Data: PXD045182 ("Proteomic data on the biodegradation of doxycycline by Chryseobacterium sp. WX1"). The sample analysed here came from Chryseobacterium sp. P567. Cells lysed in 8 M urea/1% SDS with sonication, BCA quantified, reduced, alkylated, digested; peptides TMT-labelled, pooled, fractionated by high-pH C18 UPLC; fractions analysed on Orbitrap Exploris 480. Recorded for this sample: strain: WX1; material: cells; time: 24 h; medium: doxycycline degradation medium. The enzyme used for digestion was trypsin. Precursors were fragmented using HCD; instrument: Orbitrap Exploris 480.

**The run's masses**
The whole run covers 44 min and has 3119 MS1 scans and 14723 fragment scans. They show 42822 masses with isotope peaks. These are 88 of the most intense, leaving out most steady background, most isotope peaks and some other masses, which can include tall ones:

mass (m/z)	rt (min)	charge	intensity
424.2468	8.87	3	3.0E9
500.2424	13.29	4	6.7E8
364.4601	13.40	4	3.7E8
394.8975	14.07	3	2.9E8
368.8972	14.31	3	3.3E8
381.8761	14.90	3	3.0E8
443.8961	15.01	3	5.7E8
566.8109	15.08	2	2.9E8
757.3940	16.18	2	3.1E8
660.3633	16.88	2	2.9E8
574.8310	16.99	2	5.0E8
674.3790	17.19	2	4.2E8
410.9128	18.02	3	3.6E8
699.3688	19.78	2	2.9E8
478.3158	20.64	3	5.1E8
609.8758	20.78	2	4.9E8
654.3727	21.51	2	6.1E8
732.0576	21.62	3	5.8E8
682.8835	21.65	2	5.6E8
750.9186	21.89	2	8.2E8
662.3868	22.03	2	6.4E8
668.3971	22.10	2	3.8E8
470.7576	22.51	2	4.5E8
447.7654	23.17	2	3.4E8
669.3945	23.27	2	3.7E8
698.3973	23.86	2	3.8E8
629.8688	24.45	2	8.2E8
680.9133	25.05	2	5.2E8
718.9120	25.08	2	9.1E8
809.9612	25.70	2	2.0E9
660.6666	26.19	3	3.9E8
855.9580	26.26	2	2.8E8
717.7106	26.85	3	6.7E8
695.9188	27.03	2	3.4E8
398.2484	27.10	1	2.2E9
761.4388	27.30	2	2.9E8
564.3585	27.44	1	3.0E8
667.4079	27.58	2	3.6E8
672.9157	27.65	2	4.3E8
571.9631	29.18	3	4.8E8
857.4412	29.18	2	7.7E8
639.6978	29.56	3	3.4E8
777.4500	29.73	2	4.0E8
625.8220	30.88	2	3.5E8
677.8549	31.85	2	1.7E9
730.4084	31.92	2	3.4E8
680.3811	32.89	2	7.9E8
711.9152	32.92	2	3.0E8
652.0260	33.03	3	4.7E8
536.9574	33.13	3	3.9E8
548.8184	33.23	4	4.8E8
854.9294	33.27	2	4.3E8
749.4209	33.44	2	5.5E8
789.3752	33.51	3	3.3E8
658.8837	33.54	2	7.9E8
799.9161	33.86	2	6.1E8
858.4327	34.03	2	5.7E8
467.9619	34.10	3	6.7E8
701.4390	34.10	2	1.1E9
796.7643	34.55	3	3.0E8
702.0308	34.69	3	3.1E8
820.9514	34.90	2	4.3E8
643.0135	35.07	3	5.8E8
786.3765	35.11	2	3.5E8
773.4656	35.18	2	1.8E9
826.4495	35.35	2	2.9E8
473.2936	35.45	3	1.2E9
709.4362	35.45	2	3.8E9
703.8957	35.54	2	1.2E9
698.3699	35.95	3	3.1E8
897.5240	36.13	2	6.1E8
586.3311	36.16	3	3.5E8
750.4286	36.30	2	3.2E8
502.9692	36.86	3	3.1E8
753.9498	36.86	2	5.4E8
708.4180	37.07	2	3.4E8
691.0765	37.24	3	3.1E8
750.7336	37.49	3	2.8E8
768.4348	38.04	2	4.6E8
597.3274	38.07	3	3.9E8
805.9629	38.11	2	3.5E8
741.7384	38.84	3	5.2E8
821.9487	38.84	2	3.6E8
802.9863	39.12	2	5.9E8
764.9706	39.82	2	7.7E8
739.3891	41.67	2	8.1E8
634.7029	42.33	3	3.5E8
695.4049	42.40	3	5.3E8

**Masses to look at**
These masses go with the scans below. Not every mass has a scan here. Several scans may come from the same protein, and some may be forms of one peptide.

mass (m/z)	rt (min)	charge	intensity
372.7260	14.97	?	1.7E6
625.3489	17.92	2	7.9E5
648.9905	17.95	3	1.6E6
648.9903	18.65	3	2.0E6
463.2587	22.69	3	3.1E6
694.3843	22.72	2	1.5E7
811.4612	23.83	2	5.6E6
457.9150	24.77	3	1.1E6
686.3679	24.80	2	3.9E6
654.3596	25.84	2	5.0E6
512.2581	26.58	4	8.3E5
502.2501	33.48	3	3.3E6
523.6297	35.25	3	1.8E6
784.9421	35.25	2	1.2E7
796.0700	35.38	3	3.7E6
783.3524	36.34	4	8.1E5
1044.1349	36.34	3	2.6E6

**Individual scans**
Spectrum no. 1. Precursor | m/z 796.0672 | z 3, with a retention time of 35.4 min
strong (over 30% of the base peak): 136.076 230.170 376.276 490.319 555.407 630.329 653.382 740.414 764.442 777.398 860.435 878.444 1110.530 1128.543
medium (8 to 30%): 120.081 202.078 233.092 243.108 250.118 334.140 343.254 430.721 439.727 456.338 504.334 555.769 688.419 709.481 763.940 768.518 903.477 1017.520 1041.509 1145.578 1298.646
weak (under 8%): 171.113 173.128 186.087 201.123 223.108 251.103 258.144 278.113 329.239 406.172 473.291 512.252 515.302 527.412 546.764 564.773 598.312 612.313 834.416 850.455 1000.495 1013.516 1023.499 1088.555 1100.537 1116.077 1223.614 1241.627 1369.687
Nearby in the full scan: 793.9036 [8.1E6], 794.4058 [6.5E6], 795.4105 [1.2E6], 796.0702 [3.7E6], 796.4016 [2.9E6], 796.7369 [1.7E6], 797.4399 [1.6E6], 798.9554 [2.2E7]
Assignment: [+229.1629]-VGEDFTYSIGANYSYNK[+229.1629]
Conf.: 99%
From: SusC/RagA family TonB-linked outer membrane protein (EU348_03050, A0A411DIJ2, Chryseobacterium indologenes)
Assigned peaks:
376.276,y1 +K[+229.1629]
490.319,y2 +N
653.382,y3 +Y
740.414,y4 +S
903.477,y5 +Y
1017.520,y6 +N
1088.555,y7 +A
1145.578,y8 +G
329.239,b1 +[+229.1629]-V
515.302,b3 +GE
630.329,b4 +D
777.398,b5 +F
878.444,b6 +T
1041.509,b7 +Y
1128.543,b8 +S
1241.627,b9 +I
1298.646,b10 +G
1369.687,b11 +A
473.291,y2-NH3
1000.495,y6-NH3
612.313,b4-H2O
860.435,b6-H2O
1023.499,b7-H2O
1110.530,b8-H2O
1223.614,b9-H2O
850.455,a6
1013.516,a7
171.113,int(IG)
173.128,int(SI-CO)
186.087,int(AN)
201.123,int(SI)
223.108,int(YS-CO)
233.092,int(YS-H2O)
243.108,int(GAN)
250.118,int(NY-CO)
251.103,int(YS)
258.144,int(SIG)
278.113,int(NY)
406.172,int(GANY)
120.081,imm F
136.076,imm Y
230.170,whole tag

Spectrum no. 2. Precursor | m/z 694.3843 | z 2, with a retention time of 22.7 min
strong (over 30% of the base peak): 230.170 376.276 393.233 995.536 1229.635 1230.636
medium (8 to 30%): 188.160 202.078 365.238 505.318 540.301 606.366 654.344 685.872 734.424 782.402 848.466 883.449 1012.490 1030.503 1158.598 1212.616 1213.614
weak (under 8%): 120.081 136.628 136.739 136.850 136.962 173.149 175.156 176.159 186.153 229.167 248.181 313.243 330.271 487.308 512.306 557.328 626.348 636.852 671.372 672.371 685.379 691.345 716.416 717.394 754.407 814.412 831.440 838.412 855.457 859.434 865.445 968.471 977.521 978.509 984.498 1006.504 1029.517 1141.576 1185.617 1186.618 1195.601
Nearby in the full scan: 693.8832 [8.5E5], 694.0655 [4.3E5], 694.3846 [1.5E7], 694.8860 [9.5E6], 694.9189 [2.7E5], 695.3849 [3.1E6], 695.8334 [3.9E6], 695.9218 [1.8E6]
Assignment: [+229.1629]-YFNQTEK[+229.1629]
Conf.: 99%
From: Acyltransferase domain-containing protein (EU348_06885, A0A411DKL9, Chryseobacterium indologenes)
Assigned peaks:
376.276,y1 +K[+229.1629]
505.318,y2 +E
606.366,y3 +T
734.424,y4 +Q
848.466,y5 +N
995.536,y6 +F
393.233,b1 +[+229.1629]-Y
540.301,b2 +F
654.344,b3 +N
782.402,b4 +Q
883.449,b5 +T
1012.490,b6 +E
487.308,y2-H2O
716.416,y4-H2O
717.394,y4-NH3
831.440,y5-NH3
977.521,y6-H2O
978.509,y6-NH3
865.445,b5-H2O
365.238,a1
512.306,a2
626.348,a3
754.407,a4
855.457,a5
984.498,a6
685.379,prec-H2O++
685.872,prec-NH3++
120.081,imm F
230.170,whole tag

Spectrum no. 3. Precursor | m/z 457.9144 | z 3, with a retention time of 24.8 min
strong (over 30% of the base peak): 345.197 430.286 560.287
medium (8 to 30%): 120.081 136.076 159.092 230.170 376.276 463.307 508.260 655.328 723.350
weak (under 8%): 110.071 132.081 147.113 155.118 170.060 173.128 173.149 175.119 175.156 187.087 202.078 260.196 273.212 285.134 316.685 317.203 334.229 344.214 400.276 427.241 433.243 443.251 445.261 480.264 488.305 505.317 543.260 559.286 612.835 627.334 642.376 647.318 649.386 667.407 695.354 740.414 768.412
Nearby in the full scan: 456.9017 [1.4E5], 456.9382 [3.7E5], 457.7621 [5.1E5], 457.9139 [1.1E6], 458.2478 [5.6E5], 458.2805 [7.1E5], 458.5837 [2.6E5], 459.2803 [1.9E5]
Assignment: [+229.1629]-SQDYWSK[+229.1629]
Conf.: 90%
From: a variant or close relative of TetR/AcrR family transcriptional regulator (EU348_21140, A0A411DT59, Chryseobacterium indologenes)
Assigned peaks:
376.276,y1 +K[+229.1629]
463.307,y2 +S
649.386,y3 +W
317.203,b1 +[+229.1629]-S
445.261,b2 +Q
560.287,b3 +D
723.350,b4 +Y
316.685,y3-NH3++
543.260,b3-NH3
695.354,a4
136.076,imm Y
159.092,imm W
230.170,whole tag

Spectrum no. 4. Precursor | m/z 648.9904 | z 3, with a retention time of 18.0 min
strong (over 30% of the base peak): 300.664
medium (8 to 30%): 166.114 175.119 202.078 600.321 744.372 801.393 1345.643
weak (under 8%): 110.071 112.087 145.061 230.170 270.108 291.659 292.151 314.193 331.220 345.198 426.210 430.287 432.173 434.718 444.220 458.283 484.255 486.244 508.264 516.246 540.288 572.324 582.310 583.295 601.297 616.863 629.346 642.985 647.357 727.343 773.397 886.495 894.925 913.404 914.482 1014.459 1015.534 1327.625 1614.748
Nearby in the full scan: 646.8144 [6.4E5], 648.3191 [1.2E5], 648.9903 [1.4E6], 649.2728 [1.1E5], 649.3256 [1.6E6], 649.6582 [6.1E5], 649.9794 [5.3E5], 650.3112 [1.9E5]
Assignment: [+229.1629]-DLNGN[+0.9840]GITGSADPGDRR
Conf.: 99%
From: SusC/RagA family TonB-linked outer membrane protein (EU348_03050, A0A411DIJ2, Chryseobacterium indologenes)
Assigned peaks:
175.119,y1 +R
331.220,y2 +R
166.114,y2++
600.321,y5 +PGD
300.664,y5++
516.246,y10++
601.297,y12++ +GI
345.198,b1 +[+229.1629]-D
458.283,b2 +L
572.324,b3 +N
629.346,b4 +G
744.372,b5 +N[+0.9840]
801.393,b6 +G
914.482,b7 +I
1015.534,b8 +T
1345.643,b12
1614.748,b15 +PGD
314.193,y2-NH3
486.244,y4-NH3
582.310,y5-H2O
583.295,y5-NH3
291.659,y5-H2O++
292.151,y5-NH3++
913.404,y9-NH3
1014.459,y10-NH3
727.343,b5-NH3
1327.625,b12-H2O
430.287,a2
773.397,a6
642.985,prec-H2O+++
145.061,int(GS)
270.108,int(DPG)
426.210,int(PGDR)
112.087,imm R-NH3
230.170,whole tag

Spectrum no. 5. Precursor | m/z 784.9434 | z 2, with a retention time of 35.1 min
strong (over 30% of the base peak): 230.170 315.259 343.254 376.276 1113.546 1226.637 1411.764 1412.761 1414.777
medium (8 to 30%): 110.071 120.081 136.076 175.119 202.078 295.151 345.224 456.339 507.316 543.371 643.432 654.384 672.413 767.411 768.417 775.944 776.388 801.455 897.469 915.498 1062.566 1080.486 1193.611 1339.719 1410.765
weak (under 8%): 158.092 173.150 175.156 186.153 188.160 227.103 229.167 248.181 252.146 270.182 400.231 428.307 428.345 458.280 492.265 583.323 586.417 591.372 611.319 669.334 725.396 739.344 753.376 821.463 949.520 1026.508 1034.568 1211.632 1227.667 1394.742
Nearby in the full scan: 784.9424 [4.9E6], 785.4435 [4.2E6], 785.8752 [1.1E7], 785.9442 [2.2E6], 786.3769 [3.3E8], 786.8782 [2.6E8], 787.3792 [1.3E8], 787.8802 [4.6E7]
Assignment: [+229.1629]-IISEENFMK[+229.1629]
Conf.: 99%
From: SusC/RagA family TonB-linked outer membrane protein (EU348_03050, A0A411DIJ2, Chryseobacterium indologenes)
Assigned peaks:
376.276,y1 +K[+229.1629]
507.316,y2 +M
654.384,y3 +F
897.469,y5 +EN
1026.508,y6 +E
1113.546,y7 +S
1226.637,y8 +I
343.254,b1 +[+229.1629]-I
456.339,b2 +I
543.371,b3 +S
672.413,b4 +E
801.455,b5 +E
915.498,b6 +N
1062.566,b7 +F
1193.611,b8 +M
315.259,a1
428.345,a2
1034.568,a7
120.081,imm F
230.170,whole tag

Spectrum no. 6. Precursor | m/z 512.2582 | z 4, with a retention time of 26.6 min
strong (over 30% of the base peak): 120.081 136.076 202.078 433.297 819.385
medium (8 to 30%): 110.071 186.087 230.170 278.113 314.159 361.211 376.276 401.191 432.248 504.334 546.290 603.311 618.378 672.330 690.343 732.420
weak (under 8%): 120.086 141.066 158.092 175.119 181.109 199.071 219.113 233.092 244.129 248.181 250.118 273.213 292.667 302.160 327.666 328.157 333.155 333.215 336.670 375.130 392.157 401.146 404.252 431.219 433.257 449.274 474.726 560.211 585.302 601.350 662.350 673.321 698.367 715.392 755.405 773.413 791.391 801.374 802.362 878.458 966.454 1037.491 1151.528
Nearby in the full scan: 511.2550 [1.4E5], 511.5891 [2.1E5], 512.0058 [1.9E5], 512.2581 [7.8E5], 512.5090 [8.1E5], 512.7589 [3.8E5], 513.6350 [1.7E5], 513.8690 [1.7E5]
Assignment: [+229.1629]-MANGSEFANYNNAGK[+229.1629]
Conf.: 99%
From: SusC/RagA family TonB-linked outer membrane protein (EU348_03050, A0A411DIJ2, Chryseobacterium indologenes)
Assigned peaks:
376.276,y1 +K[+229.1629]
433.297,y2 +G
504.334,y3 +A
618.378,y4 +N
732.420,y5 +N
361.211,b1 +[+229.1629]-M
432.248,b2 +A
546.290,b3 +N
603.311,b4 +G
690.343,b5 +S
819.385,b6 +E
966.454,b7 +F
1037.491,b8 +A
1151.528,b9 +N
601.350,y4-NH3
715.392,y5-NH3
878.458,y6-NH3
585.302,b4-H2O
672.330,b5-H2O
673.321,b5-NH3
801.374,b6-H2O
802.362,b6-NH3
333.215,a1
404.252,a2
662.350,a5
791.391,a6
158.092,int(AN-CO)
186.087,int(AN)
219.113,int(FA)
250.118,int(NY-CO)
278.113,int(NY)
333.155,int(FAN)
392.157,int(NYN)
120.081,imm F
136.076,imm Y
230.170,whole tag

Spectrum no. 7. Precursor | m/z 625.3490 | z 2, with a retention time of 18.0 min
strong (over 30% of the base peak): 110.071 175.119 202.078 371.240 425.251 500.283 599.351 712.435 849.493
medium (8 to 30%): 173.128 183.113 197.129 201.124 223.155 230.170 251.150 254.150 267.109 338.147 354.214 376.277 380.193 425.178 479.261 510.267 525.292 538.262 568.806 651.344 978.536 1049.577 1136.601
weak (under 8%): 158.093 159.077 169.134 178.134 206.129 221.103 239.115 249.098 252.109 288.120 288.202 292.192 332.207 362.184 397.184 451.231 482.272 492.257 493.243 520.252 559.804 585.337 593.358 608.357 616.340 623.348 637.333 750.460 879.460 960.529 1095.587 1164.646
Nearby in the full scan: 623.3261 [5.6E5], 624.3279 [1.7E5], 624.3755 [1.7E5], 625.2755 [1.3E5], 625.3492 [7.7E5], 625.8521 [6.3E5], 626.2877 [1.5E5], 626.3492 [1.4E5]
Assignment: LSAEHLVEPVR
Conf.: 99%
From: Acyltransferase domain-containing protein (EU348_06885, A0A411DKL9, Chryseobacterium indologenes)
Assigned peaks:
175.119,y1 +R
371.240,y3 +PV
500.283,y4 +E
599.351,y5 +V
712.435,y6 +L
849.493,y7 +H
425.251,y7++
978.536,y8 +E
1049.577,y9 +A
525.292,y9++
1136.601,y10 +S
568.806,y10++
201.124,b2 +LS
538.262,b5 +AEH
651.344,b6 +L
879.460,b8 +VE
158.093,y1-NH3
354.214,y3-NH3
482.272,y4-H2O
960.529,y8-H2O
559.804,y10-H2O++
183.113,b2-H2O
254.150,b3-H2O
520.252,b5-H2O
173.128,a2
510.267,a5
623.348,a6
616.340,prec-H2O++
159.077,int(SA)
169.134,int(PV-CO)
197.129,int(PV)
223.155,int(HL-CO)
239.115,int(EH-CO)
249.098,int(EH-H2O)
251.150,int(HL)
267.109,int(EH)
288.120,int(SAE)
338.147,int(AEH)
362.184,int(EHL-H2O)
380.193,int(EHL)
425.178,int(SAEH)
451.231,int(AEHL)
479.261,int(EHLV)
110.071,imm H

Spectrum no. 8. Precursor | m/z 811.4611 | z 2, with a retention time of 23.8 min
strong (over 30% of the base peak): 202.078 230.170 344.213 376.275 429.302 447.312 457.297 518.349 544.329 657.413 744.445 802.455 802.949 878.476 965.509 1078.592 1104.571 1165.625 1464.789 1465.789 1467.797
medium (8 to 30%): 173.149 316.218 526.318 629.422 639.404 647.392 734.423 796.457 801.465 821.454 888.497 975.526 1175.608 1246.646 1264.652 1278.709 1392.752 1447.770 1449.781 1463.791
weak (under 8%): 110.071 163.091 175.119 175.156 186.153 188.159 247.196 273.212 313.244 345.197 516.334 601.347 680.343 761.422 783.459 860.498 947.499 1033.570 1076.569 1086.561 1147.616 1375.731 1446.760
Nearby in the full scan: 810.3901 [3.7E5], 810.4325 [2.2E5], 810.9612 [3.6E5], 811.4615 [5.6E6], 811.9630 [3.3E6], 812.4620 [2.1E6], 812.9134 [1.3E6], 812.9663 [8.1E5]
Assignment: [+229.1629]-NLSISGSSEAAK[+229.1629]
Conf.: 99%
From: SusC/RagA family TonB-linked outer membrane protein (EU348_03050, A0A411DIJ2, Chryseobacterium indologenes)
Assigned peaks:
376.275,y1 +K[+229.1629]
447.312,y2 +A
518.349,y3 +A
647.392,y4 +E
734.423,y5 +S
821.454,y6 +S
878.476,y7 +G
965.509,y8 +S
1078.592,y9 +I
1165.625,y10 +S
1278.709,y11 +L
344.213,b1 +[+229.1629]-N
457.297,b2 +L
544.329,b3 +S
657.413,b4 +I
744.445,b5 +S
801.465,b6 +G
888.497,b7 +S
975.526,b8 +S
1104.571,b9 +E
1175.608,b10 +A
1246.646,b11 +A
947.499,y8-H2O
1147.616,y10-H2O
526.318,b3-H2O
639.404,b4-H2O
783.459,b6-H2O
1086.561,b9-H2O
316.218,a1
429.302,a2
516.334,a3
629.422,a4
860.498,a7
802.455,prec-H2O++
802.949,prec-NH3++
230.170,whole tag

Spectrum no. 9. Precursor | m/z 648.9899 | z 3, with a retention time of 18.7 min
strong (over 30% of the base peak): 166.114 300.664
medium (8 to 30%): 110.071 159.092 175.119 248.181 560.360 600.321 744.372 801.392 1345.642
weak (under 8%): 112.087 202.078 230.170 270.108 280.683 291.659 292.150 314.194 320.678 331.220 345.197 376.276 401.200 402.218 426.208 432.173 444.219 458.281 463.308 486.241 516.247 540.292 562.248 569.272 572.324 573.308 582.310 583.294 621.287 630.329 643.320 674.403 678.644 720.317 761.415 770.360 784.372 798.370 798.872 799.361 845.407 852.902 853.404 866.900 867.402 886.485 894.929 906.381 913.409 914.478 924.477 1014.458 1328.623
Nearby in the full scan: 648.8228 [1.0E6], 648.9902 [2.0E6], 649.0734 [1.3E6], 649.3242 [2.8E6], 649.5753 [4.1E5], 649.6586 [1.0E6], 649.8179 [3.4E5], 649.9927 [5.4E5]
The same precursor as scan 4. A modification may sit on another residue here, which would move the fragments between the two sites. The peaks in common include that scan's b7, b12, y1, y2, y2++, y5, y5++ and y10++.
Assignment: [+229.1629]-DLN[+0.9840]GNGITGSADPGDRR
Conf.: 95%
From: SusC/RagA family TonB-linked outer membrane protein (EU348_03050, A0A411DIJ2, Chryseobacterium indologenes)
Assigned peaks:
175.119,y1 +R
331.220,y2 +R
166.114,y2++
600.321,y5 +PGD
300.664,y5++
516.247,y10++
345.197,b1 +[+229.1629]-D
458.281,b2 +L
573.308,b3 +N[+0.9840]
630.329,b4 +G
744.372,b5 +N
801.392,b6 +G
914.478,b7 +I
1345.642,b12
314.194,y2-NH3
486.241,y4-NH3
582.310,y5-H2O
583.294,y5-NH3
291.659,y5-H2O++
292.150,y5-NH3++
913.409,y9-NH3
1014.458,y10-NH3
784.372,b6-NH3
1328.623,b12-NH3
886.485,a7
643.320,prec-NH3+++
270.108,int(DPG)
426.208,int(PGDR)
112.087,imm R-NH3
230.170,whole tag

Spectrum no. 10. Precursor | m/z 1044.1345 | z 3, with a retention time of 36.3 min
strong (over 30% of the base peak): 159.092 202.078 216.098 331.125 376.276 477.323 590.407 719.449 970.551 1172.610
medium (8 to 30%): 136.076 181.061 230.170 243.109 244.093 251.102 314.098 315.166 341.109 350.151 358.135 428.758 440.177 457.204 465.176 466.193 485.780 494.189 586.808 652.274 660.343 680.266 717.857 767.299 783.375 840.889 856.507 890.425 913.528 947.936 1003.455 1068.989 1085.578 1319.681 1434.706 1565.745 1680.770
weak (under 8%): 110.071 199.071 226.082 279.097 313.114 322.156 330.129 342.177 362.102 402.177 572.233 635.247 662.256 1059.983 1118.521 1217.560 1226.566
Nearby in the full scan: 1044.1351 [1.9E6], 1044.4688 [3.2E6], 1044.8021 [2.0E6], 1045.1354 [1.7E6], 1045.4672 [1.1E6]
Assignment: SQDYWSQVNQDVDMDFSDGGHELTK[+229.1629]
Conf.: 99%
From: TetR/AcrR family transcriptional regulator (EU348_21140, A0A411DT59, Chryseobacterium indologenes)
Assigned peaks:
376.276,y1 +K[+229.1629]
477.323,y2 +T
590.407,y3 +L
719.449,y4 +E
856.507,y5 +H
428.758,y5++
913.528,y6 +G
970.551,y7 +G
485.780,y7++
1085.578,y8 +D
1172.610,y9 +S
586.808,y9++
1319.681,y10 +F
660.343,y10++
1434.706,y11 +D
717.857,y11++
1565.745,y12 +M
783.375,y12++
1680.770,y13 +D
840.889,y13++
890.425,y14++ +V
947.936,y15++ +D
1068.989,y17++ +NQ
1118.521,y18++ +V
216.098,b2 +SQ
331.125,b3 +D
494.189,b4 +Y
680.266,b5 +W
767.299,b6 +S
1003.455,y16-NH3++
1059.983,y17-H2O++
1217.560,y20-NH3++
199.071,b2-NH3
313.114,b3-H2O
314.098,b3-NH3
662.256,b5-H2O
466.193,a4
652.274,a5
243.109,int(NQ)
244.093,int(QD)
251.102,int(DY-CO)
279.097,int(DY)
315.166,int(SQV)
322.156,int(YW-CO)
330.129,int(DVD)
342.177,int(QVN)
350.151,int(YW)
358.135,int(NQD)
362.102,int(DMD)
402.177,int(WSQ)
457.204,int(VNQD)
465.176,int(DYW)
110.071,imm H
136.076,imm Y
159.092,imm W
230.170,whole tag

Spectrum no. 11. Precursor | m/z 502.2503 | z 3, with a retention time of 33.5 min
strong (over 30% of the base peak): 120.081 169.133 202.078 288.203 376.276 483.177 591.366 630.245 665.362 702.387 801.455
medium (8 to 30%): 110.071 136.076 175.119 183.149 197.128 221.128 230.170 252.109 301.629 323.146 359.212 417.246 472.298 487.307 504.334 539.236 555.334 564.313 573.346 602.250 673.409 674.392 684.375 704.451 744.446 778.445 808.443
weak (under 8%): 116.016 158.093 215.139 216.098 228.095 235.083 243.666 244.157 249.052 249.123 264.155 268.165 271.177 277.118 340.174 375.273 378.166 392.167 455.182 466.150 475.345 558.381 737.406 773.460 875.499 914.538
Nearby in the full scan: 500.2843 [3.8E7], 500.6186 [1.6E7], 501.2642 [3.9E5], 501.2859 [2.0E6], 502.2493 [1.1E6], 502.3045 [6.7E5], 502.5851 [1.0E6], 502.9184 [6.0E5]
Assignment: NHAC[+57.0215]FPITFEIR
Conf.: 99%
From: Acyltransferase domain-containing protein (EU348_06885, A0A411DKL9, Chryseobacterium indologenes)
Assigned peaks:
175.119,y1 +R
288.203,y2 +I
417.246,y3 +E
564.313,y4 +F
665.362,y5 +T
778.445,y6 +I
875.499,y7 +P
252.109,b2 +NH
323.146,b3 +A
483.177,b4 +C[+57.0215]
630.245,b5 +F
158.093,y1-NH3
271.177,y2-NH3
235.083,b2-NH3
466.150,b4-NH3
455.182,a4
602.250,a5
378.166,int(TFE)
110.071,imm H
120.081,imm F

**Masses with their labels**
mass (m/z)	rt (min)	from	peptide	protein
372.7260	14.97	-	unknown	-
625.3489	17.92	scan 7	LSAEHLVEPVR	Acyltransferase domain-containing protein (A0A411DKL9)
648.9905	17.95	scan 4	[+229.1629]-DLNGN[+0.9840]GITGSADPGDRR	SusC/RagA family TonB-linked outer membrane protein (A0A411DIJ2)
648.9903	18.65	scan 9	[+229.1629]-DLN[+0.9840]GNGITGSADPGDRR	SusC/RagA family TonB-linked outer membrane protein (A0A411DIJ2)
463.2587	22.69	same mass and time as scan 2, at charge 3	[+229.1629]-YFNQTEK[+229.1629]	Acyltransferase domain-containing protein (A0A411DKL9)
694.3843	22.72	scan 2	[+229.1629]-YFNQTEK[+229.1629]	Acyltransferase domain-containing protein (A0A411DKL9)
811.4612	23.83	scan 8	[+229.1629]-NLSISGSSEAAK[+229.1629]	SusC/RagA family TonB-linked outer membrane protein (A0A411DIJ2)
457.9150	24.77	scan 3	[+229.1629]-SQDYWSK[+229.1629]	a variant or close relative of TetR/AcrR family transcriptional regulator (A0A411DT59)
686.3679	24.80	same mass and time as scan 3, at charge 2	[+229.1629]-SQDYWSK[+229.1629]	a variant or close relative of TetR/AcrR family transcriptional regulator (A0A411DT59)
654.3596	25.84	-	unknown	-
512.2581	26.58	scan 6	[+229.1629]-MANGSEFANYNNAGK[+229.1629]	SusC/RagA family TonB-linked outer membrane protein (A0A411DIJ2)
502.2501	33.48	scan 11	NHAC[+57.0215]FPITFEIR	Acyltransferase domain-containing protein (A0A411DKL9)
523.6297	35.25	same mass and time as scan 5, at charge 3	[+229.1629]-IISEENFMK[+229.1629]	SusC/RagA family TonB-linked outer membrane protein (A0A411DIJ2)
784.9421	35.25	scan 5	[+229.1629]-IISEENFMK[+229.1629]	SusC/RagA family TonB-linked outer membrane protein (A0A411DIJ2)
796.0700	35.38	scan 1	[+229.1629]-VGEDFTYSIGANYSYNK[+229.1629]	SusC/RagA family TonB-linked outer membrane protein (A0A411DIJ2)
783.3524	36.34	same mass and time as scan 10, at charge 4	SQDYWSQVNQDVDMDFSDGGHELTK[+229.1629]	TetR/AcrR family transcriptional regulator (A0A411DT59)
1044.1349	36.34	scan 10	SQDYWSQVNQDVDMDFSDGGHELTK[+229.1629]	TetR/AcrR family transcriptional regulator (A0A411DT59)

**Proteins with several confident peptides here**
- Scans 1, 4, 5, 6, 8 and 9: 5 peptides of SusC/RagA family TonB-linked outer membrane protein (EU348_03050, A0A411DIJ2, Chryseobacterium indologenes). These scans cover residues 184-198, 227-238, 549-557, 687-703 and 762-778 of its 949 residues.
- Scans 2, 7 and 11: 3 peptides of Acyltransferase domain-containing protein (EU348_06885, A0A411DKL9, Chryseobacterium indologenes). These scans cover residues 752-762, 1235-1241 and 1275-1286 of its 1416 residues.
- Scans 3 and 10: 2 peptides of TetR/AcrR family transcriptional regulator (EU348_21140, A0A411DT59, Chryseobacterium indologenes) or of its close relatives.